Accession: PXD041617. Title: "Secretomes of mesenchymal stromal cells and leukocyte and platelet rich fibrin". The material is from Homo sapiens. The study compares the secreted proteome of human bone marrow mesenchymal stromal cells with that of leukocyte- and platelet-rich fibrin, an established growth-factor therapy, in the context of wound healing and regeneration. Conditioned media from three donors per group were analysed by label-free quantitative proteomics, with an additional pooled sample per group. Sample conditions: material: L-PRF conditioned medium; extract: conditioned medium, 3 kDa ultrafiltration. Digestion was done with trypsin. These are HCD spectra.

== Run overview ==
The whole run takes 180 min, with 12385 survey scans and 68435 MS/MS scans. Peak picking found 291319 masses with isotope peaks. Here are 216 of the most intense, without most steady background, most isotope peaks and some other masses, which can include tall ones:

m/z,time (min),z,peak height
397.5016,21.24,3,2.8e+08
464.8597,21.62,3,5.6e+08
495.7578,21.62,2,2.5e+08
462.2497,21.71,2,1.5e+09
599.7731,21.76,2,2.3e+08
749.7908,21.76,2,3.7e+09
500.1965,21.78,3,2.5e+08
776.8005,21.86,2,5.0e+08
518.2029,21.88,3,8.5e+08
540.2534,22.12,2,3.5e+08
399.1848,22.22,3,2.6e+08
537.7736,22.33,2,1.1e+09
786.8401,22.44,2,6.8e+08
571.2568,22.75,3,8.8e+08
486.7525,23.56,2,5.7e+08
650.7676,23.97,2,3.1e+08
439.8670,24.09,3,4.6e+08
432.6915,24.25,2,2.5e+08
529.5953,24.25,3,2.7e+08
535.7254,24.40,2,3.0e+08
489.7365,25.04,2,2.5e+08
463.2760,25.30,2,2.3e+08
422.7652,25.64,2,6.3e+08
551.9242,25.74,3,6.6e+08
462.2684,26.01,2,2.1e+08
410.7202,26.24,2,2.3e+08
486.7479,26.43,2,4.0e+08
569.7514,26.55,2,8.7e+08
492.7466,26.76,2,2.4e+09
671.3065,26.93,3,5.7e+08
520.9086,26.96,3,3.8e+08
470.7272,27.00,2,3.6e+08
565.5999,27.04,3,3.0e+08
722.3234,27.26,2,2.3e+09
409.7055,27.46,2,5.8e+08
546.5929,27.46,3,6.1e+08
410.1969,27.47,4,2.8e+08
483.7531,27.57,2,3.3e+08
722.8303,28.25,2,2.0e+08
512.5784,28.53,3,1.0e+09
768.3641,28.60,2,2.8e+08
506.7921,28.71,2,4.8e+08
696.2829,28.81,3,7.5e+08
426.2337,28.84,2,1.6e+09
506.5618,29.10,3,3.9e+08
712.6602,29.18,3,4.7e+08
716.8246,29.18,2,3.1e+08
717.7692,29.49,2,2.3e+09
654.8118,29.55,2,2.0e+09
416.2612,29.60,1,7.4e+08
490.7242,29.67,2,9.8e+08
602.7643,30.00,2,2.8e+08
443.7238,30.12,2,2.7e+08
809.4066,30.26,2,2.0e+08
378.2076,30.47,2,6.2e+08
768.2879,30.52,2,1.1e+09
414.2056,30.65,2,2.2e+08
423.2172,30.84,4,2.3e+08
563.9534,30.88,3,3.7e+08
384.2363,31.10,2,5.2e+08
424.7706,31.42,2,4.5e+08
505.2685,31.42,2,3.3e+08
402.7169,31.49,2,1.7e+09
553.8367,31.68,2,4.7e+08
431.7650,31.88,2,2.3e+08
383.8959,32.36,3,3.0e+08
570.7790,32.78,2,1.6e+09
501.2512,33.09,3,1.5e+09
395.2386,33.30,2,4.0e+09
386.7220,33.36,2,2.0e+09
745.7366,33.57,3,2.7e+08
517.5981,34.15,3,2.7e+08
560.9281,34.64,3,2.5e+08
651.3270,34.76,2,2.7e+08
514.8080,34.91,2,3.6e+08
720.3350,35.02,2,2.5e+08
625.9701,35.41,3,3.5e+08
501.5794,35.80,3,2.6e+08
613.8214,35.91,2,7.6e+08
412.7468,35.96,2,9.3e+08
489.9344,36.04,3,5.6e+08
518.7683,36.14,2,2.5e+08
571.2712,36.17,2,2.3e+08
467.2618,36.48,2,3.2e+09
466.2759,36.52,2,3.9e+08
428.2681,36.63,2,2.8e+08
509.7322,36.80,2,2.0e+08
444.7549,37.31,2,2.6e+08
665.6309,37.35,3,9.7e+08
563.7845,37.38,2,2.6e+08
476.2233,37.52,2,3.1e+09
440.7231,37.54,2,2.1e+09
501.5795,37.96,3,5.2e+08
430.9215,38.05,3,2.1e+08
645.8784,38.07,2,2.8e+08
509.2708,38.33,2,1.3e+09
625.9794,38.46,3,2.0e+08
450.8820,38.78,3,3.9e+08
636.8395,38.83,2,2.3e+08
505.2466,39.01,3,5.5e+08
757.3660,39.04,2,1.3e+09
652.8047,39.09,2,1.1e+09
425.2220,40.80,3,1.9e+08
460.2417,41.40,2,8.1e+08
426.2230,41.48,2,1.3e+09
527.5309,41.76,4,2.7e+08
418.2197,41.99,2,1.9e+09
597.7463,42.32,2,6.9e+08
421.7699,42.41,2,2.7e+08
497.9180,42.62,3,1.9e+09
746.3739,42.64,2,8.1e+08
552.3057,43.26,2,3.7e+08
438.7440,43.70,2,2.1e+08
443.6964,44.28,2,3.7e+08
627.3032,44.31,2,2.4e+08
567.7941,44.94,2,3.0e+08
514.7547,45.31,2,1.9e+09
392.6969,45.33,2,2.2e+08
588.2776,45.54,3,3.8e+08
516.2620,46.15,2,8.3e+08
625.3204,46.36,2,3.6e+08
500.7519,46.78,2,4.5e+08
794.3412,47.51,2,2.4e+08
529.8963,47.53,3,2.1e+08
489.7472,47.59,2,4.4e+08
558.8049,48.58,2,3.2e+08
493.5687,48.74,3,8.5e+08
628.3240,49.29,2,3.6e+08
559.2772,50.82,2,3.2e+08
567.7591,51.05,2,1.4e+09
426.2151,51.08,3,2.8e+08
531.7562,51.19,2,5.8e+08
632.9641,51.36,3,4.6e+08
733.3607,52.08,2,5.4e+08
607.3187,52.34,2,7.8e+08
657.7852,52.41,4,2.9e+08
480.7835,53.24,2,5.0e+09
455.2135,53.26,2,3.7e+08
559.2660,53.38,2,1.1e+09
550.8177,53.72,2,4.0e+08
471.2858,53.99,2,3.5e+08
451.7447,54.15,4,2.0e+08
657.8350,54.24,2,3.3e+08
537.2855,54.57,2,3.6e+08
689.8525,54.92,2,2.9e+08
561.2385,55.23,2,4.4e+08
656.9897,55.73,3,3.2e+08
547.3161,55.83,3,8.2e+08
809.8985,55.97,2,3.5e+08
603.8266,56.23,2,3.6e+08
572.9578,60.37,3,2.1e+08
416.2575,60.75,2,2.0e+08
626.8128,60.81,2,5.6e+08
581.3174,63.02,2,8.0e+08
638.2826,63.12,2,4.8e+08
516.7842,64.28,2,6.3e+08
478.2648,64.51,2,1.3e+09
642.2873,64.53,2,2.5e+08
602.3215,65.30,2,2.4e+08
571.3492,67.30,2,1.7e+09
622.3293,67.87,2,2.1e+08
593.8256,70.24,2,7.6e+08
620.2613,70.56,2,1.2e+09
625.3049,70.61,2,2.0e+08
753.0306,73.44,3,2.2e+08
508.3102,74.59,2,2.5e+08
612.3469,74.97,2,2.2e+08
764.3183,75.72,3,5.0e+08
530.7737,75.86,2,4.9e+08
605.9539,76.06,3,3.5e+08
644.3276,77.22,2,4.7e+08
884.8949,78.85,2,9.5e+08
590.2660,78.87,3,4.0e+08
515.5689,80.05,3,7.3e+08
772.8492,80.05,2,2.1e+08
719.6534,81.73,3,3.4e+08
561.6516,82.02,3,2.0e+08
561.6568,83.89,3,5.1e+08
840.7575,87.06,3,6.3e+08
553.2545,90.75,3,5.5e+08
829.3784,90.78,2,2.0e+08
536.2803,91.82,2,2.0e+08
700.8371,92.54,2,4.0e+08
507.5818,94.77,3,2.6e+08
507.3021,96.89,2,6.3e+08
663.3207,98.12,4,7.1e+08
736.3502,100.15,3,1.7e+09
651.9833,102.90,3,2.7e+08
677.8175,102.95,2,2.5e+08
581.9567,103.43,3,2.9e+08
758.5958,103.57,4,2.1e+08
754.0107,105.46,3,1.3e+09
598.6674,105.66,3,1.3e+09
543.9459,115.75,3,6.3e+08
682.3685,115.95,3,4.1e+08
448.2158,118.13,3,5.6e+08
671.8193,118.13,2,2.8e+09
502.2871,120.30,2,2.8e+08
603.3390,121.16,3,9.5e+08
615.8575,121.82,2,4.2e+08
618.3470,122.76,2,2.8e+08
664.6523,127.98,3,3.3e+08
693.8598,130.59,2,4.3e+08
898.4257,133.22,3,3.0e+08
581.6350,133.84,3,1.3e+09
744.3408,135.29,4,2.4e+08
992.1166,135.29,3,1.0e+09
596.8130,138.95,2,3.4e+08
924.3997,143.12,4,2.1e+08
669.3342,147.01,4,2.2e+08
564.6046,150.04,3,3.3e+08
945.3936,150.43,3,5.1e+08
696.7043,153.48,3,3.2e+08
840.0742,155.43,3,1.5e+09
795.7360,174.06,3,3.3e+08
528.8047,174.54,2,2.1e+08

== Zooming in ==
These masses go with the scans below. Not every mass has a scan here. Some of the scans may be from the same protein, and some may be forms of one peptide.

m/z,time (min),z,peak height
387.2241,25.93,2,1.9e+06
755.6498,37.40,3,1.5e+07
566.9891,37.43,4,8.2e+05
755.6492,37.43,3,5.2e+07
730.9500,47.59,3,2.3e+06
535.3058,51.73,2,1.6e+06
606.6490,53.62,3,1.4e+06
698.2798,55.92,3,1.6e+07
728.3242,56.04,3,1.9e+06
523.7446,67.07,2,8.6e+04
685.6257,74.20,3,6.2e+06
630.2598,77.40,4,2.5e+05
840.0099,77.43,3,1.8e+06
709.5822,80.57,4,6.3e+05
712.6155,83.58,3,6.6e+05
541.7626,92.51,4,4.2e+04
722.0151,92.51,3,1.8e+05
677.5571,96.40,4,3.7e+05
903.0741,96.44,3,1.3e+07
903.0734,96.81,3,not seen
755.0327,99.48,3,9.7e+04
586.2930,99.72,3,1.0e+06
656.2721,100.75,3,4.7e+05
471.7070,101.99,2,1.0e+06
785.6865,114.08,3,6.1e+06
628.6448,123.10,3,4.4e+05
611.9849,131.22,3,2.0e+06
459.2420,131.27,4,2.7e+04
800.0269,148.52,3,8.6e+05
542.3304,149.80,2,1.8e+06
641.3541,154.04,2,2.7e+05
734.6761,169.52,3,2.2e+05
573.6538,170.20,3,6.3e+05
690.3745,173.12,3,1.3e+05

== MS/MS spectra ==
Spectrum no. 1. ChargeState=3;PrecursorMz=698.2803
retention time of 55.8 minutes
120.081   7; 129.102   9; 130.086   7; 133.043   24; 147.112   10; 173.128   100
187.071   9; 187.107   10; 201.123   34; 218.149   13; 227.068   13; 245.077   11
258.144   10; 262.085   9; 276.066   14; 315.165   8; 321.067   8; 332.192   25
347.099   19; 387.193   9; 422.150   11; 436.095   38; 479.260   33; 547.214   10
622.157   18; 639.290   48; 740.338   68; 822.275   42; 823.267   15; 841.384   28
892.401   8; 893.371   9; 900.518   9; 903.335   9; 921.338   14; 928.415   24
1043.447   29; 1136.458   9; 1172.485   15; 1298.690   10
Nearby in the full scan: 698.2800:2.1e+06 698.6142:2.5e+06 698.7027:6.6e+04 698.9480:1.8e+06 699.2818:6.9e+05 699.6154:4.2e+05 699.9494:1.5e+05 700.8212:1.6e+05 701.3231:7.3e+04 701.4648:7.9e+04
Putative peptide: SLGEC(cam)C(cam)DVEDSTTC(cam)FNAK (high)
What each peak is: 120.08 is immonium F, 129.10 is y1-H2O+, 130.09 is y1-NH3+, 133.04 is immonium C(cam), 147.11 is y1+, 173.13 is a2+, 187.07 is int GE, 201.12 is b2+, 218.15 is y2+, 245.08 is int ED, 258.14 is b3+, 262.09 is int TC(cam), 276.07 is int C(cam)D, 315.17 is y3-NH3+, 321.07 is int C(cam)C(cam), 332.19 is y3+, 347.10 is int GEC(cam), 422.15 is int C(cam)FN, 436.10 is int C(cam)C(cam)D, 479.26 is y4+, 547.21 is b5+, 639.29 is y5+, 740.34 is y6+, 822.28 is b7+, 841.38 is y7+, 903.34 is b8-H2O+, 921.34 is b8+, 928.42 is y8+, 1043.45 is y9+, 1172.49 is y10+

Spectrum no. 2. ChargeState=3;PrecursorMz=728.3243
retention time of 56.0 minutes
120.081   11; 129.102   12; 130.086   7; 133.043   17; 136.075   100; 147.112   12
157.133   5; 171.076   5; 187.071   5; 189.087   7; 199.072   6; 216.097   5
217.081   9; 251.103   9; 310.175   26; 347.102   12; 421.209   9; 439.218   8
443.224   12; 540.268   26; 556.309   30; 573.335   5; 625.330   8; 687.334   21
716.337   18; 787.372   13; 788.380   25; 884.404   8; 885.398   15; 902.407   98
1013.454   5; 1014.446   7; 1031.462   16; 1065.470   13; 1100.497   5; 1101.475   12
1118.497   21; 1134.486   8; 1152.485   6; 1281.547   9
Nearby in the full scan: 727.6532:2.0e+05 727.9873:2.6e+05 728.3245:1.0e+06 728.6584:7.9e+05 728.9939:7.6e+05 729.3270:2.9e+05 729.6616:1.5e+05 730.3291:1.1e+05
Putative peptide: KGQELC(cam)ADYSENTFTEYK (high)
What each peak is: 120.08 is immonium F, 129.10 is y1-H2O+, 130.09 is y1-NH3+, 133.04 is immonium C(cam), 136.08 is immonium Y, 147.11 is y1+, 187.07 is int AD, 189.09 is int SE-CO, 199.07 is int SE-H2O, 216.10 is int NT, 217.08 is int SE, 251.10 is int YS, 310.18 is y2+, 347.10 is int C(cam)AD, 421.21 is y3-H2O+, 439.22 is y3+, 443.22 is b4+, 540.27 is y4+, 556.31 is b5+, 687.33 is y5+, 716.34 is b6+, 787.37 is b7+, 788.38 is y6+, 885.40 is y7-NH3+, 902.41 is b8+, 1013.45 is y8-H2O+, 1014.45 is y8-NH3+, 1031.46 is y8+, 1065.47 is b9+, 1100.50 is y9-H2O+, 1101.48 is y9-NH3+, 1118.50 is y9+, 1134.49 is b10-H2O+, 1152.49 is b10+, 1281.55 is b11+

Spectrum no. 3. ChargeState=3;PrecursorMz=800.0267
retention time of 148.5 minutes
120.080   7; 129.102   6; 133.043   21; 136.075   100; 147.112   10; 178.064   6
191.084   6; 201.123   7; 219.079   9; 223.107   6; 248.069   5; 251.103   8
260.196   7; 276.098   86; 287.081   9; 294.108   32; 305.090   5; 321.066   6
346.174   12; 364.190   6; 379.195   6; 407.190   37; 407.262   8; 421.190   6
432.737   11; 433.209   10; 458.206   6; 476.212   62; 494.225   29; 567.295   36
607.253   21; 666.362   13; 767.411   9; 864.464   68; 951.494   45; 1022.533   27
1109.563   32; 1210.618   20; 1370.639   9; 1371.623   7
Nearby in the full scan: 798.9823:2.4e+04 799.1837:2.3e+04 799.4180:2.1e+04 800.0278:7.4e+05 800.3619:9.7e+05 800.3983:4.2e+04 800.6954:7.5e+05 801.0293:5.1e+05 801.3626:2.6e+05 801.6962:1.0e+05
Putative peptide: (carb)-SYLSMVGSC(cam)C(cam)TSASPTVC(cam)FLK (fairly high)
What each peak is: 120.08 is immonium F, 129.10 is y1-H2O+, 133.04 is immonium C(cam), 136.08 is immonium Y, 147.11 is y1+, 191.08 is int SM-CO, 201.12 is int LS, 219.08 is int SM, 248.07 is int SC(cam), 260.20 is y2+, 276.10 is b2-H2O+, 287.08 is int GSC(cam)-H2O, 294.11 is b2+, 305.09 is int GSC(cam), 321.07 is int C(cam)C(cam), 379.20 is a3+, 407.19 is b3+, 407.26 is y3+, 421.19 is int C(cam)FL, 432.74 is y7++, 458.21 is int PTVC(cam), 476.21 is b4-H2O+, 494.23 is b4+, 567.30 is y4+, 607.25 is b5-H2O+, 666.36 is y5+, 767.41 is y6+, 864.46 is y7+, 951.49 is y8+, 1022.53 is y9+, 1109.56 is y10+, 1210.62 is y11+, 1370.64 is y12+

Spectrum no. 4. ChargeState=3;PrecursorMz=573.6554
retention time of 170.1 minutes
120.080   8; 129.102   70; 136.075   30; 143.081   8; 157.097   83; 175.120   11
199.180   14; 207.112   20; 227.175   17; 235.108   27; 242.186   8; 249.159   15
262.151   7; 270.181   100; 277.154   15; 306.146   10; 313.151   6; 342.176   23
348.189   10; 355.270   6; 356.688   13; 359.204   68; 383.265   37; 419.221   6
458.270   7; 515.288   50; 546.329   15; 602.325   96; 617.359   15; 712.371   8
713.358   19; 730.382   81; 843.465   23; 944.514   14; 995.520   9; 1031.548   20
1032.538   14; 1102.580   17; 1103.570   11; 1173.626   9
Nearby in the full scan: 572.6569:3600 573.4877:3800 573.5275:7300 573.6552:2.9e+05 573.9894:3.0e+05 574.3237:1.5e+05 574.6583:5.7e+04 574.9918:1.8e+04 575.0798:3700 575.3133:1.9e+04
Putative peptide: (carb)-LLIYAASTLQSGVPSR (fairly high)
What each peak is: 129.10 is a1+, 136.08 is immonium Y, 143.08 is int AA, 157.10 is b1+, 175.12 is y1+, 199.18 is int LI-CO, 207.11 is int YA-CO, 227.18 is int LI, 235.11 is int YA, 242.19 is a2+, 249.16 is int IY-CO, 262.15 is y2+, 270.18 is b2+, 277.15 is int IY, 306.15 is int YAA, 342.18 is y3-NH3+, 348.19 is int IYA, 355.27 is a3+, 356.69 is y7-H2O++, 359.20 is y3+, 383.27 is b3+, 458.27 is y4+, 515.29 is y5+, 546.33 is b4+, 602.33 is y6+, 617.36 is b5+, 712.37 is y7-H2O+, 713.36 is y7-NH3+, 730.38 is y7+, 843.47 is y8+, 944.51 is y9+, 1031.55 is y10+, 1102.58 is y11+, 1173.63 is y12+

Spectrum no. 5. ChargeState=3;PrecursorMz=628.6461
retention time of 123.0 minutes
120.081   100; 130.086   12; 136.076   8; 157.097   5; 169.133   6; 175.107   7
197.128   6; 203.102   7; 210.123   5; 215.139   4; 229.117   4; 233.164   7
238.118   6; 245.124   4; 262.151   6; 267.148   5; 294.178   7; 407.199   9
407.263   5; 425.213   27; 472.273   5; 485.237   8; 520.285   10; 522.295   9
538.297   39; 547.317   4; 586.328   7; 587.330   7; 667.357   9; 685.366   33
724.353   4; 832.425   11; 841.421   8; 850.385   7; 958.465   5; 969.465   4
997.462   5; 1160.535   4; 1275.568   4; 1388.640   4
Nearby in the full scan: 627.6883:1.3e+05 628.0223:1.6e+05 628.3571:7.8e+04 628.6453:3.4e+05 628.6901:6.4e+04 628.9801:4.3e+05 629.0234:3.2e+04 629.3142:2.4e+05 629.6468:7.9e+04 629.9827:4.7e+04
Putative peptide: TTPPVLDSDGS(-h2o)FFLYSR (low); else TTPPVLDSD(-h2o)GSFFLYSR (very low); else TTPPVLDS(-h2o)DGSFFLYSR (very low)
What each peak is (best match): 120.08 is immonium F, 136.08 is immonium Y, 169.13 is int PV-CO, 175.11 is a2+, 197.13 is int PV, 203.10 is b2+, 229.12 is int LD, 245.12 is y2-NH3+, 262.15 is y2+, 294.18 is int PPV, 407.20 is y3-H2O+, 407.26 is int PPVL, 425.21 is y3+, 520.29 is y4-H2O+, 538.30 is y4+, 667.36 is y5-H2O+, 685.37 is y5+, 832.43 is y6+, 841.42 is y15++, 1160.54 is y10+, 1275.57 is y11+, 1388.64 is y12+

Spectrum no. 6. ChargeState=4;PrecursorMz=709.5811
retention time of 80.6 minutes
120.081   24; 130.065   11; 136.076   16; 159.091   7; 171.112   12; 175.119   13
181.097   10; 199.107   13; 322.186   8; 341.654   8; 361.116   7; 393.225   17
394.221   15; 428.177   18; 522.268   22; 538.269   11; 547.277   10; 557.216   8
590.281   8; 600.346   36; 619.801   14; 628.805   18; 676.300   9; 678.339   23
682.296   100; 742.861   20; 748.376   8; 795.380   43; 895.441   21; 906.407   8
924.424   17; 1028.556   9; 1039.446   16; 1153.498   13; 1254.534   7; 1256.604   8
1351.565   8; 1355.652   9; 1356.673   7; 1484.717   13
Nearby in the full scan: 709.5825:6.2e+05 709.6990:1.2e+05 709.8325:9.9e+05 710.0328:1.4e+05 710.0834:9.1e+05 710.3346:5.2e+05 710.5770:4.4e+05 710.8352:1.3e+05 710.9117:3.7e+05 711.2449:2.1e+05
Putative peptide: KHQPQEFPTYVEPTNDEIC(cam)EAFR (high)
What each peak is: 120.08 is immonium F, 136.08 is immonium Y, 171.11 is int PT-CO, 175.12 is y1+, 181.10 is int PT-H2O, 199.11 is int PT, 322.19 is y2+, 341.65 is y5++, 361.12 is int C(cam)EA, 393.23 is y3+, 394.22 is b3+, 428.18 is int PTND, 522.27 is y4+, 538.27 is b9-H2O++, 547.28 is b9++, 557.22 is int PTNDE, 590.28 is int PTYVE, 619.80 is b10-H2O++, 628.81 is b10++, 676.30 is y11++, 678.34 is b11++, 682.30 is y5+, 742.86 is b12++, 748.38 is b6+, 795.38 is y6+, 895.44 is b7+, 906.41 is y7-H2O+, 924.42 is y7+, 1039.45 is y8+, 1153.50 is y9+, 1254.53 is y10+, 1256.60 is b10+, 1484.72 is b12+

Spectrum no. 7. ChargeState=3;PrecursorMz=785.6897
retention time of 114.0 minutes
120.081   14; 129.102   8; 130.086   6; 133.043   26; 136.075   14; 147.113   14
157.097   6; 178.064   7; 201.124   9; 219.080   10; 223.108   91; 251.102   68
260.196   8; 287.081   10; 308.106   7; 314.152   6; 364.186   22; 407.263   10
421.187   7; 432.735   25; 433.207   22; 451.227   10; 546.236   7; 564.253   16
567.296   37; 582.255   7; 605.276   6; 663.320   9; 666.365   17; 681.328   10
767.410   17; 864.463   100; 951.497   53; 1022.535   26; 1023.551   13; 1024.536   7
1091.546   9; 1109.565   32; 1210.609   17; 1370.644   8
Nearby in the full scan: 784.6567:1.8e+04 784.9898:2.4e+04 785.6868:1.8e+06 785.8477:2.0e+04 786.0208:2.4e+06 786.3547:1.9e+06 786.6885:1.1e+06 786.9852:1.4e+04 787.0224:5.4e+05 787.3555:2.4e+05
Compared with scan 3, this peptide measures about 43.01 Da lighter. Recurring here: that scan's y6+, y7+, y7++, y8+, y9+, y10+, y11+ and y12+. Moved by the same mass: that scan's b2+ to 251.10, b3+ to 364.19.
Putative peptide: SYLSMVGSC(cam)C(cam)TSASPTVC(cam)FLK (high)
What each peak is: 120.08 is immonium F, 129.10 is y1-H2O+, 130.09 is y1-NH3+, 133.04 is immonium C(cam), 136.08 is immonium Y, 147.11 is y1+, 157.10 is int VG, 201.12 is int LS, 219.08 is int SM, 223.11 is a2+, 251.10 is b2+, 260.20 is y2+, 308.11 is int C(cam)F, 364.19 is b3+, 407.26 is y3+, 421.19 is int C(cam)FL, 432.74 is y7++, 433.21 is b4-H2O+, 564.25 is b5-H2O+, 567.30 is y4+, 582.26 is b5+, 605.28 is int PTVC(cam)F, 663.32 is b6-H2O+, 666.37 is y5+, 681.33 is b6+, 767.41 is y6+, 864.46 is y7+, 951.50 is y8+, 1022.54 is y9+, 1091.55 is y10-H2O+, 1109.57 is y10+, 1210.61 is y11+, 1370.64 is y12+

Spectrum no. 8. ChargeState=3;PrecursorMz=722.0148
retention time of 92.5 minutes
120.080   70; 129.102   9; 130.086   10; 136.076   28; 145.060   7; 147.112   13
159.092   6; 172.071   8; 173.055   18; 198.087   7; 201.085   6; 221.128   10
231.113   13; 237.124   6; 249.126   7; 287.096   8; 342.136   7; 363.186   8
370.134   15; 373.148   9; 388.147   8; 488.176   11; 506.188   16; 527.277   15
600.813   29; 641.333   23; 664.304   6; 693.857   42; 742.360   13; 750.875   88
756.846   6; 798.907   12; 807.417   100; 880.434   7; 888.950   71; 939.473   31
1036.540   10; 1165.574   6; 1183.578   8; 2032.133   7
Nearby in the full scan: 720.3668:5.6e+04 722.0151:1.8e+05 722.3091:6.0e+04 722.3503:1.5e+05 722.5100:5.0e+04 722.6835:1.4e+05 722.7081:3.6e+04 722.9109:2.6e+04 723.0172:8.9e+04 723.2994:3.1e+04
Putative peptide: DGNTYLNWFQQRPGQSPR (high)
What each peak is: 120.08 is immonium F, 136.08 is immonium Y, 145.06 is a2+, 159.09 is immonium W, 172.07 is int GN, 173.06 is b2+, 287.10 is b3+, 370.13 is b4-H2O+, 388.15 is b4+, 527.28 is y9++, 600.81 is y10++, 641.33 is y6+, 693.86 is y11++, 742.36 is y12-NH3++, 750.88 is y12++, 798.91 is y13-NH3++, 807.42 is y13++, 880.43 is y14-NH3++, 888.95 is y14++, 939.47 is y15++, 1036.54 is y9-NH3+, 1183.58 is y10-NH3+

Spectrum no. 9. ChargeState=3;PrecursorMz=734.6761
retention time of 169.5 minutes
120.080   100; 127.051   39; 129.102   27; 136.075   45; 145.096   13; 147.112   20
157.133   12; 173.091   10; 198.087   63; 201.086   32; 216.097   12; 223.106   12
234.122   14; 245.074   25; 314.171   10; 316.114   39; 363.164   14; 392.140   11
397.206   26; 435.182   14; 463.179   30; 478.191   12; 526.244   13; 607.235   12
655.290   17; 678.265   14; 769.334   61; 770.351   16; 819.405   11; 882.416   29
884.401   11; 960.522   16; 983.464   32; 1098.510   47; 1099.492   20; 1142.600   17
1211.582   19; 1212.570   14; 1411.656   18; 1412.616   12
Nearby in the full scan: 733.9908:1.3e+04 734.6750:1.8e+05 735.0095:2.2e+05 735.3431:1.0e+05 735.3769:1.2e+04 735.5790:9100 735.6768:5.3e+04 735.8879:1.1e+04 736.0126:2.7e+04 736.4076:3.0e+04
Putative peptide: (carb)-TAFDEAIAELDTLNEESYK (fairly high)
What each peak is: 120.08 is immonium F, 129.10 is y1-H2O+, 136.08 is immonium Y, 147.11 is y1+, 173.09 is int EA-CO, 198.09 is b2-H2O+, 201.09 is int EA, 216.10 is b2+, 245.07 is int DE, 314.17 is int EAI, 316.11 is int DEA, 363.16 is b3+, 397.21 is y3+, 463.18 is int AFDE, 478.19 is b4+, 526.24 is y4+, 607.24 is b5+, 655.29 is y5+, 678.27 is b6+, 769.33 is y6+, 882.42 is y7+, 983.46 is y8+, 1211.58 is y10+, 1411.66 is y12+

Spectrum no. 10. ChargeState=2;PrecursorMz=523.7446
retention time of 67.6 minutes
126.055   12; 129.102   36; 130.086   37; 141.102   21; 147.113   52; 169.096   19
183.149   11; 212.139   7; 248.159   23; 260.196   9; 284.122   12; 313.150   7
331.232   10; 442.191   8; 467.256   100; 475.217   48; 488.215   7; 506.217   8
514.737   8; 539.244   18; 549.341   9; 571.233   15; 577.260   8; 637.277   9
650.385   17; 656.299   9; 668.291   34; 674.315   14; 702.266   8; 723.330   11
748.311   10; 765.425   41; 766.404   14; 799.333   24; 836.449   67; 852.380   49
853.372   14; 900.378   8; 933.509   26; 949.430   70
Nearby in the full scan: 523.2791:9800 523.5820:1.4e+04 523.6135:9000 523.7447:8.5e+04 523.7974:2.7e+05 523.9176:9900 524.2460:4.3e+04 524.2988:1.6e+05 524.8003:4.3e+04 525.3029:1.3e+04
Putative peptide: PPSQEEMTK (high)
What each peak is: 129.10 is y1-H2O+, 130.09 is y1-NH3+, 147.11 is y1+, 248.16 is y2+, 313.15 is int PSQ, 442.19 is int PSQE, 475.22 is y8++, 514.74 is precursor-H2O++, 539.24 is b5+, 571.23 is int PSQEE, 637.28 is y5+, 668.29 is b6+, 748.31 is y6-NH3+, 799.33 is b7+, 852.38 is y7+, 900.38 is b8+, 949.43 is y8+

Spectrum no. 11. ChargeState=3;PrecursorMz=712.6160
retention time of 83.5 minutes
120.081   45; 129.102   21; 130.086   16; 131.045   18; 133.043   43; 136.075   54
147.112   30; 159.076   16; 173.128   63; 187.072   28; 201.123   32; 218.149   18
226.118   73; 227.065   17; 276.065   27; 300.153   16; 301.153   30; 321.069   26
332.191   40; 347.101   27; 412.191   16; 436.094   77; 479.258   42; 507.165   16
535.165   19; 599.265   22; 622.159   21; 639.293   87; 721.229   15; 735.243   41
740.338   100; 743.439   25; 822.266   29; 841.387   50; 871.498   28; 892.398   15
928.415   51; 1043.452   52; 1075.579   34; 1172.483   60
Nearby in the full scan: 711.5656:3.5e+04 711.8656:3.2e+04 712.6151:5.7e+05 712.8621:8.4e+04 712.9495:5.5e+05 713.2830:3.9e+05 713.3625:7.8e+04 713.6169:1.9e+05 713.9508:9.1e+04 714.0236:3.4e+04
Relative to scan 1, this peptide measures about 43.01 Da heavier. Recurring here: that scan's y3+, y4+, y5+, y6+, y7+, y8+, y9+ and y10+. Moved by the same mass: scan 1's b3+ to 301.15.
Putative peptide: (carb)-SLGEC(cam)C(cam)DVEDSTTC(cam)FNAK (medium)
What each peak is: 120.08 is immonium F, 129.10 is y1-H2O+, 130.09 is y1-NH3+, 131.05 is b1+, 133.04 is immonium C(cam), 147.11 is y1+, 159.08 is int GE-CO, 187.07 is int GE, 201.12 is y2-NH3+, 218.15 is y2+, 226.12 is b2-H2O+, 276.07 is int C(cam)D, 300.15 is int LGE, 301.15 is b3+, 321.07 is int C(cam)C(cam), 332.19 is y3+, 347.10 is int GEC(cam), 436.09 is int C(cam)C(cam)D, 479.26 is y4+, 535.17 is int C(cam)C(cam)DV, 639.29 is y5+, 740.34 is y6+, 841.39 is y7+, 928.42 is y8+, 1043.45 is y9+, 1172.48 is y10+

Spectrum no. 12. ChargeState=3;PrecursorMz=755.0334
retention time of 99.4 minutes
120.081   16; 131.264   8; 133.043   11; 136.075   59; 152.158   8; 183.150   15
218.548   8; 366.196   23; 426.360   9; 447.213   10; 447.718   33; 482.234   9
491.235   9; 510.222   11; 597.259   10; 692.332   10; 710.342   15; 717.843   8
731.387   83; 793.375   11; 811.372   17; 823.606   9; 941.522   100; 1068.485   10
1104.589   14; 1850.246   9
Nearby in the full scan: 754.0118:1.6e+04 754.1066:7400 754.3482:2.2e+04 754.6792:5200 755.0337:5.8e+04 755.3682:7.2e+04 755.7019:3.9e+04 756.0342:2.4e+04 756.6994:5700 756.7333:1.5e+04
Putative peptide: HGDSISITTSC(cam)YPLPSIC(cam)VR (fairly high)
What each peak is: 133.04 is immonium C(cam), 136.08 is immonium Y, 366.20 is y6++, 447.72 is b9-H2O++, 482.23 is a5+, 491.24 is b10-H2O++, 510.22 is b5+, 597.26 is b6+, 692.33 is b7-H2O+, 710.34 is b7+, 717.84 is y12-H2O++, 731.39 is y6+, 793.38 is b8-H2O+, 941.52 is y8+, 1104.59 is y9+

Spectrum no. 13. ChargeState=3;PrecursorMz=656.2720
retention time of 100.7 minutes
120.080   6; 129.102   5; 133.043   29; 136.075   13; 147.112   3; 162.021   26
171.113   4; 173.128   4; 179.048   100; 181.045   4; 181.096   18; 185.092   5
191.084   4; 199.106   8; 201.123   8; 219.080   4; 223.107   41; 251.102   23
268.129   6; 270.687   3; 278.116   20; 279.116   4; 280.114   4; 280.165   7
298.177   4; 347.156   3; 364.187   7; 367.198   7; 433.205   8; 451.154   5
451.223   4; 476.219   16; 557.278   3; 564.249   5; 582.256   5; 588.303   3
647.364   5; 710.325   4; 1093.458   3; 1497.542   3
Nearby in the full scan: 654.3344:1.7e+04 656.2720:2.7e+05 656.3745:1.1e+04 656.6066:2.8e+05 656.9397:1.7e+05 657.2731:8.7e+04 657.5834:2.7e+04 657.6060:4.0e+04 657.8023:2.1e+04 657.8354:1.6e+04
Relative to scan 7, this peptide measures about 388.25 Da lighter. Shared peaks include that scan's b2+, b3+ and b5+. Moved by the same mass: scan 7's y4+ to 179.05 (y1+ here), y5+ to 278.12 (y2+ here), y7+ to 476.22 (y4+ here).
Putative peptide: SYLSMVGSC(cam)C(cam)TSASPTVC(cam) (fairly high)
What each peak is: 133.04 is immonium C(cam), 136.08 is immonium Y, 171.11 is int PT-CO, 173.13 is int LS-CO, 179.05 is y1+, 181.10 is int PT-H2O, 185.09 is int SP, 191.08 is int SM-CO, 199.11 is int PT, 201.12 is int LS, 219.08 is int SM, 223.11 is a2+, 251.10 is b2+, 278.12 is y2+, 280.17 is int PTV-H2O, 298.18 is int PTV, 347.16 is int TSAS, 364.19 is b3+, 433.21 is b4-H2O+, 451.22 is b4+, 476.22 is y4+, 564.25 is b5-H2O+, 582.26 is b5+

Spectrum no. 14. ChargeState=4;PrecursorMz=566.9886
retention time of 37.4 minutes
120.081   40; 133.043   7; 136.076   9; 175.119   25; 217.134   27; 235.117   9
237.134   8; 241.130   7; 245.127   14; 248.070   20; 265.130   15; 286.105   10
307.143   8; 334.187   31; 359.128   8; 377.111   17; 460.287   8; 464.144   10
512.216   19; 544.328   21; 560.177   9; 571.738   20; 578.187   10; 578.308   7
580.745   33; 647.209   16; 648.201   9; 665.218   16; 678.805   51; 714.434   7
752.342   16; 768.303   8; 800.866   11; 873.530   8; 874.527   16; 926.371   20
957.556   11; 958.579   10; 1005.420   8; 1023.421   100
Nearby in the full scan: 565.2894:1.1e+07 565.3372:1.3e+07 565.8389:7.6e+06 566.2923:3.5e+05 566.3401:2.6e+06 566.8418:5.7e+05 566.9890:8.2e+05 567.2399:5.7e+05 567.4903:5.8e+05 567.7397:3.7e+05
Putative peptide: SC(cam)ESNSPFPVHPGTAEC(cam)C(cam)TK (high)
What each peak is: 120.08 is immonium F, 133.04 is immonium C(cam), 217.13 is int PF-CO, 235.12 is int HP, 237.13 is int VH, 245.13 is int PF, 248.07 is b2+, 334.19 is int PVH, 377.11 is b3+, 464.14 is b4+, 512.22 is y9++, 560.18 is b5-H2O+, 571.74 is y10-H2O++, 578.19 is b5+, 578.31 is int PFPVH, 580.75 is y10++, 647.21 is b6-H2O+, 665.22 is b6+, 678.81 is y12++, 752.34 is y13++, 768.30 is y6+, 800.87 is y14++, 926.37 is y8+, 1005.42 is y9-H2O+, 1023.42 is y9+

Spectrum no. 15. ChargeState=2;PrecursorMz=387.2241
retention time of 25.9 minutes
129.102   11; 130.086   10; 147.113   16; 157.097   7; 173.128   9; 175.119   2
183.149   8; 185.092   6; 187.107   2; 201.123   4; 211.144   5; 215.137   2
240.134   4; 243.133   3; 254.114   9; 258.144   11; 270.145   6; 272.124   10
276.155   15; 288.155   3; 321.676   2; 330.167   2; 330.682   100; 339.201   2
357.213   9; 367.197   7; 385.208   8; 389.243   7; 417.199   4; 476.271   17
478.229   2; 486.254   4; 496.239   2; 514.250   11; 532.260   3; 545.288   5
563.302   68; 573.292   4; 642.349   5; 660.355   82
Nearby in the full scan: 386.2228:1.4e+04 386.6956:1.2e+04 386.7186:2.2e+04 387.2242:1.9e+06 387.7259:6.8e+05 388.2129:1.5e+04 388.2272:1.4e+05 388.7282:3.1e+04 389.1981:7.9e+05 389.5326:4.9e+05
Putative peptide: LPSSIEK (high)
What each peak is: 129.10 is y1-H2O+, 130.09 is y1-NH3+, 147.11 is y1+, 157.10 is int PS-CO, 173.13 is int SI-CO, 183.15 is a2+, 185.09 is int PS, 201.12 is int SI, 211.14 is b2+, 215.14 is int IE-CO, 243.13 is int IE, 254.11 is int PSS-H2O, 258.14 is y2-H2O+, 270.15 is int SSI-H2O, 272.12 is int PSS, 276.16 is y2+, 288.16 is int SSI, 321.68 is y6-H2O++, 330.17 is int SIE, 330.68 is y6++, 357.21 is a4+, 367.20 is b4-H2O+, 385.21 is b4+, 389.24 is y3+, 417.20 is int SSIE, 476.27 is y4+, 514.25 is int PSSIE, 545.29 is y5-H2O+, 563.30 is y5+, 642.35 is y6-H2O+, 660.36 is y6+

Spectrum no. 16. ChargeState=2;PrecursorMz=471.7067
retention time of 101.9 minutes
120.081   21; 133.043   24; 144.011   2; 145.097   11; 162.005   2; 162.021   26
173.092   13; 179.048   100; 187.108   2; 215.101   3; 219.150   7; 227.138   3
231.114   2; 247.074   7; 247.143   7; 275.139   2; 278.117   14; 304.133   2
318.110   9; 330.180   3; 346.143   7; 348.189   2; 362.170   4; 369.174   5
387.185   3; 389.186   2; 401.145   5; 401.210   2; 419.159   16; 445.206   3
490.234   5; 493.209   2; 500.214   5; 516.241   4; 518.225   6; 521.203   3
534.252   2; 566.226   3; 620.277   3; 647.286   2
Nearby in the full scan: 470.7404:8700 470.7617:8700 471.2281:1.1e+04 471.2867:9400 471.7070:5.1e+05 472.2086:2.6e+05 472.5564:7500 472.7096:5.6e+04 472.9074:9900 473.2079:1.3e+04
Putative peptide: TAMDVFVC(cam) (high)
What each peak is: 120.08 is immonium F, 133.04 is immonium C(cam), 145.10 is a2+, 173.09 is b2+, 179.05 is y1+, 187.11 is int DV-CO, 215.10 is int DV, 219.15 is int VF-CO, 247.07 is int MD, 247.14 is int VF, 278.12 is y2+, 304.13 is b3+, 318.11 is int AMD, 346.14 is int MDV, 362.17 is int DVF, 401.15 is b4-H2O+, 419.16 is b4+, 490.23 is a5+, 493.21 is int MDVF, 500.21 is b5-H2O+, 518.23 is b5+, 647.29 is b6-H2O+

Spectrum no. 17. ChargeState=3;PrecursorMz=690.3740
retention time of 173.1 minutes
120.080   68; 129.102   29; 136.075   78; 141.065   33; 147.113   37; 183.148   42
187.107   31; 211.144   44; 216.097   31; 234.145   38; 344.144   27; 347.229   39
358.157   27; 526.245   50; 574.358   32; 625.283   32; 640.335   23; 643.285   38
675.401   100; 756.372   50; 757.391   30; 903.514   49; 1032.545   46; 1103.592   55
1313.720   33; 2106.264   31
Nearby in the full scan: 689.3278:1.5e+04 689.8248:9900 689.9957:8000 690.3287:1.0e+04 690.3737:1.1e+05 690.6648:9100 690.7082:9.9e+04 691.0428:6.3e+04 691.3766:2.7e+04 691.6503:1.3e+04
Putative peptide: ADLEDVLPLAEDITNILSK (high)
What each peak is: 129.10 is y1-H2O+, 147.11 is y1+, 183.15 is int LP-CO, 211.14 is int LP, 216.10 is int TN, 234.15 is y2+, 344.14 is int EDV, 347.23 is y3+, 574.36 is y5+, 625.28 is b6-H2O+, 643.29 is b6+, 675.40 is y6+, 756.37 is b7+, 903.51 is y8+, 1032.55 is y9+, 1103.59 is y10+, 1313.72 is y12+

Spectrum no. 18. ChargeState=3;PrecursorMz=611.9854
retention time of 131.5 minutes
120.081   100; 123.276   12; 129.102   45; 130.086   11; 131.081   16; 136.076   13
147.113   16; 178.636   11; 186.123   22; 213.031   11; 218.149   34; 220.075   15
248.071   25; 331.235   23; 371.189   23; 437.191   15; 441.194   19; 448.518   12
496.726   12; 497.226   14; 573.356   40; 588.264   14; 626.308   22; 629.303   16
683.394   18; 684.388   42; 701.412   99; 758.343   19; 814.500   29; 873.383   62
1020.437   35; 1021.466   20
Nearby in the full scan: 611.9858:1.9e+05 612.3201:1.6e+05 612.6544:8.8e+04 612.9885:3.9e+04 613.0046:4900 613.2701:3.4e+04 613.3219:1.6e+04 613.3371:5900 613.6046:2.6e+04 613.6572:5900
Putative peptide: SC(cam)GKPVEDFIQELLAK (high)
What each peak is: 120.08 is immonium F, 129.10 is y1-H2O+, 130.09 is y1-NH3+, 147.11 is y1+, 186.12 is int GK, 218.15 is y2+, 220.08 is a2+, 248.07 is b2+, 331.24 is y3+, 371.19 is int IQE, 437.19 is b8++, 441.19 is int PVED, 573.36 is y5+, 588.26 is int PVEDF, 629.30 is b6+, 684.39 is y6-NH3+, 701.41 is y6+, 758.34 is b7+, 814.50 is y7+, 873.38 is b8+, 1020.44 is b9+

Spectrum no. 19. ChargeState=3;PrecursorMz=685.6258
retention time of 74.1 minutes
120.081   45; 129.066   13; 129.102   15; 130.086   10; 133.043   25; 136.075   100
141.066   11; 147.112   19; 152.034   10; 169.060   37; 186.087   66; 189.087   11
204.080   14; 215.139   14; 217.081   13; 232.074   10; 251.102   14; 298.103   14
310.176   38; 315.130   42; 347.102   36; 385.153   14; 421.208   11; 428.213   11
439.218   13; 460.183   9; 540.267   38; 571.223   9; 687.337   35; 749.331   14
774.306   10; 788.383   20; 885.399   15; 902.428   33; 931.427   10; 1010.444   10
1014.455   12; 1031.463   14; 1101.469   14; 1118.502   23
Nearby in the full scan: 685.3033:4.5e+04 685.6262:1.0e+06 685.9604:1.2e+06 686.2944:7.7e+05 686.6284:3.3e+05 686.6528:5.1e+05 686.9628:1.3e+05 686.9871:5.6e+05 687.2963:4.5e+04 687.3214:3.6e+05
Compared with scan 2, this peptide measures about 128.10 Da lighter. The peaks in common include scan 2's y1+, y2+, y3+, y4+, y5+, y6+, y8+ and y9+. Moved by the same mass: scan 2's b4+ to 315.13 (b3+ here), b5+ to 428.21 (b4+ here), b8+ to 774.31 (b7+ here).
Putative peptide: GQELC(cam)ADYSENTFTEYK (high)
What each peak is: 120.08 is immonium F, 129.10 is y1-H2O+, 130.09 is y1-NH3+, 133.04 is immonium C(cam), 136.08 is immonium Y, 147.11 is y1+, 169.06 is b2-NH3+, 186.09 is b2+, 189.09 is int SE-CO, 204.08 is int C(cam)A-CO, 217.08 is int SE, 232.07 is int C(cam)A, 251.10 is int YS, 298.10 is b3-NH3+, 310.18 is y2+, 315.13 is b3+, 347.10 is int C(cam)AD, 421.21 is y3-H2O+, 428.21 is b4+, 439.22 is y3+, 460.18 is int LC(cam)AD, 540.27 is y4+, 571.22 is b5-NH3+, 687.34 is y5+, 774.31 is b7+, 788.38 is y6+, 885.40 is y7-NH3+, 902.43 is y7+, 1014.46 is y8-NH3+, 1031.46 is y8+, 1101.47 is y9-NH3+, 1118.50 is y9+

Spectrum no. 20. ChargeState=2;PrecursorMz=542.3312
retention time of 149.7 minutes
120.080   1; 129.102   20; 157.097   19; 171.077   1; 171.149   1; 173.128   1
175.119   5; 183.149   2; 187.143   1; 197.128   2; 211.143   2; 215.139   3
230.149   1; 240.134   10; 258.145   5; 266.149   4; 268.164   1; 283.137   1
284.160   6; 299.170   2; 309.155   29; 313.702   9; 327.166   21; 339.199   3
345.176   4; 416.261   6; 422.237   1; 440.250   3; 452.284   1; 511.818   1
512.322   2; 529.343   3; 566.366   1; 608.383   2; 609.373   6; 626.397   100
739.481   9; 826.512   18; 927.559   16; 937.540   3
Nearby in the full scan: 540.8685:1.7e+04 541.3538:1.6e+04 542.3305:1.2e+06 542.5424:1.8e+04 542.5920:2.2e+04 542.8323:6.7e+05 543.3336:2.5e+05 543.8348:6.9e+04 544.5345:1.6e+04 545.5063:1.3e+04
Putative peptide: KTDIPLLQR (high)
What each peak is: 175.12 is y1+, 183.15 is int IP-CO, 211.14 is int IP, 230.15 is b2+, 313.70 is y5++, 327.17 is b3-H2O+, 345.18 is b3+, 416.26 is y3+, 440.25 is b4-H2O+, 452.28 is int PLLQ, 512.32 is y4-NH3+, 529.34 is y4+, 609.37 is y5-NH3+, 626.40 is y5+, 739.48 is y6+, 937.54 is y8-H2O+

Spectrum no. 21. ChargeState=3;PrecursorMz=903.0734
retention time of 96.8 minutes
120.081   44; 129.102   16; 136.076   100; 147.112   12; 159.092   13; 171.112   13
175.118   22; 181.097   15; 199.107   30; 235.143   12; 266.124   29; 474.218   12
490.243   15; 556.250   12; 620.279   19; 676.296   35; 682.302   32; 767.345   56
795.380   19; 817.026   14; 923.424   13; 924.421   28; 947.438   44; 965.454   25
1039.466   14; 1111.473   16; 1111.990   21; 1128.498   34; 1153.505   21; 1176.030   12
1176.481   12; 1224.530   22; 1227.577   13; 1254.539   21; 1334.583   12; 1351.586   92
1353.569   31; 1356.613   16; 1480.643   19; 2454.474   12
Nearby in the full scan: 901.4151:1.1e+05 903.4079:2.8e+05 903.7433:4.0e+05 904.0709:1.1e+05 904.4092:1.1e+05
Against scan 6, the neutral mass is about 128.10 Da lighter. The peaks in common include that scan's y1+, y5+, y6+, y7+, y8+, y9+, y10+ and y11++. Shifted by that mass: that scan's b3+ to 266.12 (b2+ here), b6+ to 620.28 (b5+ here), b7+ to 767.35 (b6+ here), b10+ to 1128.50 (b9+ here), b12+ to 1356.61 (b11+ here).
Putative peptide: HQPQEFPTYVEPTNDEIC(cam)EAFR (high)
What each peak is: 120.08 is immonium F, 136.08 is immonium Y, 171.11 is int PT-CO, 175.12 is y1+, 181.10 is int PT-H2O, 199.11 is int PT, 266.12 is b2+, 474.22 is b4-NH3+, 556.25 is b9-NH3++, 620.28 is b5+, 676.30 is y11++, 682.30 is y5+, 767.35 is b6+, 795.38 is y6+, 924.42 is y7+, 947.44 is b8-H2O+, 965.45 is b8+, 1039.47 is y8+, 1111.47 is b9-NH3+, 1128.50 is b9+, 1153.51 is y9+, 1227.58 is b10+, 1254.54 is y10+, 1334.58 is y11-NH3+, 1351.59 is y11+, 1356.61 is b11+, 1480.64 is y12+

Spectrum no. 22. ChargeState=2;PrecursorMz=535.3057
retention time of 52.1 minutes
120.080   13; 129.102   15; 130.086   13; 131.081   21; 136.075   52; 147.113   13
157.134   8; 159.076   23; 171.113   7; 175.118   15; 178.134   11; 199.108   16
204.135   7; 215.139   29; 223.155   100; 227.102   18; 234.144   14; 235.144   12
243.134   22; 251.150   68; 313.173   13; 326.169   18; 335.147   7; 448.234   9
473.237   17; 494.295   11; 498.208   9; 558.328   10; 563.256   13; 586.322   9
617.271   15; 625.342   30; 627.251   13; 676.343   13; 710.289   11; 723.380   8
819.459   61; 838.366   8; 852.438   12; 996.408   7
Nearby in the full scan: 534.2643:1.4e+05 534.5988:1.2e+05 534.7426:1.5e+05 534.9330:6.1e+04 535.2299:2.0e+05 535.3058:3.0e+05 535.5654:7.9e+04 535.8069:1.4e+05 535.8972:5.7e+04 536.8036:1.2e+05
Putative peptide: HLPEVFLSK (high)
What each peak is: 120.08 is immonium F, 129.10 is y1-H2O+, 130.09 is y1-NH3+, 147.11 is y1+, 223.16 is a2+, 234.14 is y2+, 251.15 is b2+, 326.17 is int PEV, 473.24 is int PEVF, 494.30 is y4+, 586.32 is int PEVFL, 723.38 is b6+, 819.46 is y7+

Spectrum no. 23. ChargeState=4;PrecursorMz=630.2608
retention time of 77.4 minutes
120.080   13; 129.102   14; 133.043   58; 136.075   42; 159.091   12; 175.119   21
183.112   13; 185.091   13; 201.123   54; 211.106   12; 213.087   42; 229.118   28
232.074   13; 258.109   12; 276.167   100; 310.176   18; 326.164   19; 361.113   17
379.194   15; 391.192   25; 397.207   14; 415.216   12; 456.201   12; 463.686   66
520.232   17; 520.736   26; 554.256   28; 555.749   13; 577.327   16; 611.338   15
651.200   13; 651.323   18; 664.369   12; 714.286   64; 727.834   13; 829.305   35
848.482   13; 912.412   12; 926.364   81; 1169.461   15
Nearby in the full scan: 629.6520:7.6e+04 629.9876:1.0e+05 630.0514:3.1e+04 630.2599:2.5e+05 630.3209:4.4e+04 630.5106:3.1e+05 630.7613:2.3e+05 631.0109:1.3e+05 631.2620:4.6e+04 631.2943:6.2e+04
Putative peptide: EVVSLTEAC(cam)C(cam)AEGADPDC(cam)YDTR (fairly high)
What each peak is: 133.04 is immonium C(cam), 136.08 is immonium Y, 175.12 is y1+, 185.09 is int DP-CO, 201.12 is a2+, 211.11 is b2-H2O+, 213.09 is int DP, 229.12 is b2+, 232.07 is int AC(cam), 258.11 is int AEG, 276.17 is y2+, 310.18 is b3-H2O+, 391.19 is y3+, 397.21 is b4-H2O+, 415.22 is b4+, 463.69 is y7++, 554.26 is y4+, 611.34 is b6-H2O+, 714.29 is y5+, 829.31 is y6+, 926.36 is y7+, 1169.46 is y10+

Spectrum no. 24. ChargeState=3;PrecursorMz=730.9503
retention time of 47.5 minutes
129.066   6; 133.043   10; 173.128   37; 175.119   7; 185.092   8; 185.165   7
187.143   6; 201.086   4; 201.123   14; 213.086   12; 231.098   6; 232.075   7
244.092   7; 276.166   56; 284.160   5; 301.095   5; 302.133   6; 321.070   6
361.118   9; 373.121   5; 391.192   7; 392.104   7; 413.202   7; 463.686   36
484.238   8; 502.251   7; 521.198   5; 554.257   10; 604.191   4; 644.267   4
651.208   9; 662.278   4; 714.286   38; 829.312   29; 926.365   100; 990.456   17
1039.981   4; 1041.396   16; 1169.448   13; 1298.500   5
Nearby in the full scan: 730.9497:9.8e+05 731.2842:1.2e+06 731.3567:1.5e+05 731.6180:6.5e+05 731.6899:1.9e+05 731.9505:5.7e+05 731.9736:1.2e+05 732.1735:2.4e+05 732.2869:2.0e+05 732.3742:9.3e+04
Against scan 23, this peptide measures about 327.19 Da lighter. The peaks in common include scan 23's y2+, y3+, y4+, y5+, y6+, y7+, y7++ and y10+.
Putative peptide: SLTEAC(cam)C(cam)AEGADPDC(cam)YDTR (high)
What each peak is: 129.07 is int GA, 133.04 is immonium C(cam), 173.13 is a2+, 175.12 is y1+, 185.09 is int DP-CO, 201.09 is int EA, 201.12 is b2+, 213.09 is int DP, 231.10 is int TE, 232.08 is int AC(cam), 244.09 is int GAD, 276.17 is y2+, 284.16 is b3-H2O+, 302.13 is int TEA, 321.07 is int C(cam)C(cam), 361.12 is int EAC(cam), 391.19 is y3+, 392.10 is int AC(cam)C(cam), 413.20 is b4-H2O+, 463.69 is y7++, 484.24 is b5-H2O+, 502.25 is b5+, 521.20 is y8++, 554.26 is y4+, 644.27 is b6-H2O+, 651.21 is int PDC(cam)YD, 662.28 is b6+, 714.29 is y5+, 829.31 is y6+, 926.37 is y7+, 1041.40 is y8+, 1169.45 is y10+, 1298.50 is y11+

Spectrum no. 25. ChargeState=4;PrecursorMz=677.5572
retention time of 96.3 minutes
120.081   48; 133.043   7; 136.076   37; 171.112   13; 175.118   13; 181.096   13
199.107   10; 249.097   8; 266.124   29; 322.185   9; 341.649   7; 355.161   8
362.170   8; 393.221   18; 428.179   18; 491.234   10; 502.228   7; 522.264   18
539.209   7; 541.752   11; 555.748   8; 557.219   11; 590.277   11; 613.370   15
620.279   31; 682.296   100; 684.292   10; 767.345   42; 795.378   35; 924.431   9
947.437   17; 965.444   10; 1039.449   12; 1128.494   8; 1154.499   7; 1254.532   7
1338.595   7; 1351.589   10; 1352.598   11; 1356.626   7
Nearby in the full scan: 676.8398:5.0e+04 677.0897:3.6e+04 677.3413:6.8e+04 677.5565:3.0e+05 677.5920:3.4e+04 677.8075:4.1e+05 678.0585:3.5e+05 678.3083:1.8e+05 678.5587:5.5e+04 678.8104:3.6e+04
Same neutral mass as scan 21, at another charge and at about the same time. Shared peaks include that scan's b11+, y1+, y5+, y6+, y7+, y8+, y10+ and y11+.
Putative peptide: HQPQEFPTYVEPTNDEIC(cam)EAFR (high)
What each peak is: 120.08 is immonium F, 133.04 is immonium C(cam), 136.08 is immonium Y, 171.11 is int PT-CO, 175.12 is y1+, 181.10 is int PT-H2O, 199.11 is int PT, 249.10 is b2-NH3+, 266.12 is b2+, 322.19 is y2+, 341.65 is y5++, 355.16 is int PQE, 362.17 is int PTY, 393.22 is y3+, 428.18 is int PTND, 491.23 is b4+, 502.23 is int PQEF, 522.26 is y4+, 555.75 is b9-H2O++, 557.22 is int PTNDE, 590.28 is int PTYVE, 620.28 is b5+, 682.30 is y5+, 767.35 is b6+, 795.38 is y6+, 924.43 is y7+, 947.44 is b8-H2O+, 965.44 is b8+, 1039.45 is y8+, 1128.49 is b9+, 1254.53 is y10+, 1338.60 is b11-H2O+, 1351.59 is y11+, 1352.60 is y11+ M+1, 1356.63 is b11+

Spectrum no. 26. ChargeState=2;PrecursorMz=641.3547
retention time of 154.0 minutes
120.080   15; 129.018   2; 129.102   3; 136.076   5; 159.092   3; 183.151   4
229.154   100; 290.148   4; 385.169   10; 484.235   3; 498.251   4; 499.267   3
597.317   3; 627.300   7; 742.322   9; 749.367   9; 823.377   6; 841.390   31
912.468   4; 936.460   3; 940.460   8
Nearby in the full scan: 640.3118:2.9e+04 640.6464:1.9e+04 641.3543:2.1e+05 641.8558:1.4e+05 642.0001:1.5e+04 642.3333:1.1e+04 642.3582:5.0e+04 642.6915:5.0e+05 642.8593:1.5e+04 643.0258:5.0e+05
Putative peptide: VPTADLEDVLPL (medium)
What each peak is: 229.15 is y2+, 385.17 is int PTAD, 484.24 is b5+, 498.25 is int PTADL, 597.32 is b6+, 627.30 is int PTADLE, 823.38 is b8-H2O+, 841.39 is b8+, 912.47 is a9+, 940.46 is b9+

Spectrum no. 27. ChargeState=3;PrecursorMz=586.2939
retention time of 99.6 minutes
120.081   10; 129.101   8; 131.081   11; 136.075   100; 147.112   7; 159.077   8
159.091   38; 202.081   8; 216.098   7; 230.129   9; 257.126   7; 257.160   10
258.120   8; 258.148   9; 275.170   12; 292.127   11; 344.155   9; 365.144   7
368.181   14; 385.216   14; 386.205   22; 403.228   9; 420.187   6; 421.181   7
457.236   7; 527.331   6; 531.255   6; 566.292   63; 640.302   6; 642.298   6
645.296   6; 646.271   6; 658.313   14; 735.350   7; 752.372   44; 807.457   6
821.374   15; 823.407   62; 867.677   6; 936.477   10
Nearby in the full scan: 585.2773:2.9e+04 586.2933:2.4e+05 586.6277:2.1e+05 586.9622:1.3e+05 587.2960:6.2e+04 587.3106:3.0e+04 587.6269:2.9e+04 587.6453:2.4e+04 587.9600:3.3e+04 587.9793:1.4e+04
Putative peptide: ASQGISNYLAWYQQK (high)
What each peak is: 129.10 is y1-H2O+, 131.08 is a2+, 136.08 is immonium Y, 147.11 is y1+, 159.08 is b2+, 159.09 is immonium W, 202.08 is int SN, 216.10 is int SQ, 257.16 is y2-H2O+, 258.15 is y2-NH3+, 275.17 is y2+, 292.13 is int YQ, 344.16 is b4+, 365.14 is int SNY, 385.22 is y3-H2O+, 386.21 is y3-NH3+, 403.23 is y3+, 420.19 is int YQQ, 457.24 is b5+, 566.29 is y4+, 640.30 is b7-H2O+, 642.30 is y10-NH3++, 658.31 is b7+, 735.35 is y5-NH3+, 752.37 is y5+, 821.37 is b8+, 823.41 is y6+, 936.48 is y7+

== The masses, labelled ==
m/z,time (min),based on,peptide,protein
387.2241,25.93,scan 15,LPSSIEK,IGHG4
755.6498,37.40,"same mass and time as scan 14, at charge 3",SC(cam)ESNSPFPVHPGTAEC(cam)C(cam)TK,GC
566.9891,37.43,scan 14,SC(cam)ESNSPFPVHPGTAEC(cam)C(cam)TK,GC
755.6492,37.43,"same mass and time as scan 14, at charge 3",SC(cam)ESNSPFPVHPGTAEC(cam)C(cam)TK,GC
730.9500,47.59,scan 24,SLTEAC(cam)C(cam)AEGADPDC(cam)YDTR,GC
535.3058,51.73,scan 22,HLPEVFLSK,GC
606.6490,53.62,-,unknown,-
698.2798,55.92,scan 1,SLGEC(cam)C(cam)DVEDSTTC(cam)FNAK,GC
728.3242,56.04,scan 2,KGQELC(cam)ADYSENTFTEYK,GC
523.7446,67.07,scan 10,PPSQEEMTK,IGHG4
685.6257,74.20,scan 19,GQELC(cam)ADYSENTFTEYK,GC
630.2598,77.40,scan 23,EVVSLTEAC(cam)C(cam)AEGADPDC(cam)YDTR,GC
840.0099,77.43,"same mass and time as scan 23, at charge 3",EVVSLTEAC(cam)C(cam)AEGADPDC(cam)YDTR,GC
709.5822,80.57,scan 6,KHQPQEFPTYVEPTNDEIC(cam)EAFR,GC
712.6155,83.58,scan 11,(carb)-SLGEC(cam)C(cam)DVEDSTTC(cam)FNAK (uncertain),"GC, if the peptide is right"
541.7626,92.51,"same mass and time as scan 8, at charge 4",DGNTYLNWFQQRPGQSPR,IGKV2D-30 (or a close relative)
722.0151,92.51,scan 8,DGNTYLNWFQQRPGQSPR,IGKV2D-30 (or a close relative)
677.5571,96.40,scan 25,HQPQEFPTYVEPTNDEIC(cam)EAFR,GC
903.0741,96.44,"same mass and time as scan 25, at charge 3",HQPQEFPTYVEPTNDEIC(cam)EAFR,GC
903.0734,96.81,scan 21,HQPQEFPTYVEPTNDEIC(cam)EAFR,GC
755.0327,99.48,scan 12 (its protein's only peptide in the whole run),HGDSISITTSC(cam)YPLPSIC(cam)VR,NADK (rests on one peptide)
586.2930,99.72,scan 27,ASQGISNYLAWYQQK,IGKV1-27
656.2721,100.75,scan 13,SYLSMVGSC(cam)C(cam)TSASPTVC(cam),GC
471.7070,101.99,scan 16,TAMDVFVC(cam),GC
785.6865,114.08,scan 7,SYLSMVGSC(cam)C(cam)TSASPTVC(cam)FLK,GC
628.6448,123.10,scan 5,TTPPVLDSDGS(-h2o)FFLYSR (site uncertain),IGHG4
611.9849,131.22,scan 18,SC(cam)GKPVEDFIQELLAK,PPP1R14A
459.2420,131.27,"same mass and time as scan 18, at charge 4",SC(cam)GKPVEDFIQELLAK,PPP1R14A
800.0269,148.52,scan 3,(carb)-SYLSMVGSC(cam)C(cam)TSASPTVC(cam)FLK,GC
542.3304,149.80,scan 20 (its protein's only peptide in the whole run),KTDIPLLQR,RASSF6 (rests on one peptide)
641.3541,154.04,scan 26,VPTADLEDVLPL (uncertain),"GC, if the peptide is right"
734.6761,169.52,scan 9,(carb)-TAFDEAIAELDTLNEESYK,YWHAB
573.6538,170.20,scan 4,(carb)-LLIYAASTLQSGVPSR,IGKV1-27 (or a close relative)
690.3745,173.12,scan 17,ADLEDVLPLAEDITNILSK,GC

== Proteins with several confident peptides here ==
- Scans 1, 2, 3, 6, 7, 13, 14, 16, 17, 19, 21, 22, 23, 24 and 25: 13 peptides of Vitamin D-binding protein (GC, P02774). These scans cover residues 66-87, 95-114, 127-149, 181-201, 246-264, 304-311, 355-363, 371-388 and 402-419 of its 474 residues. Scans 11 and 26 may belong here too.
- Scans 4 and 27: 2 peptides of Immunoglobulin kappa variable 1-27 (IGKV1-27, A0A075B6S5). These scans cover residues 47-61 and 68-83 of its 117 residues. 1 of the peptides could also come from a close relative.
- Scans 5, 10 and 15: 3 peptides of Immunoglobulin heavy constant gamma 4 (IGHG4, P01861). These scans cover residues 208-214, 232-240 and 273-289 of its 396 residues.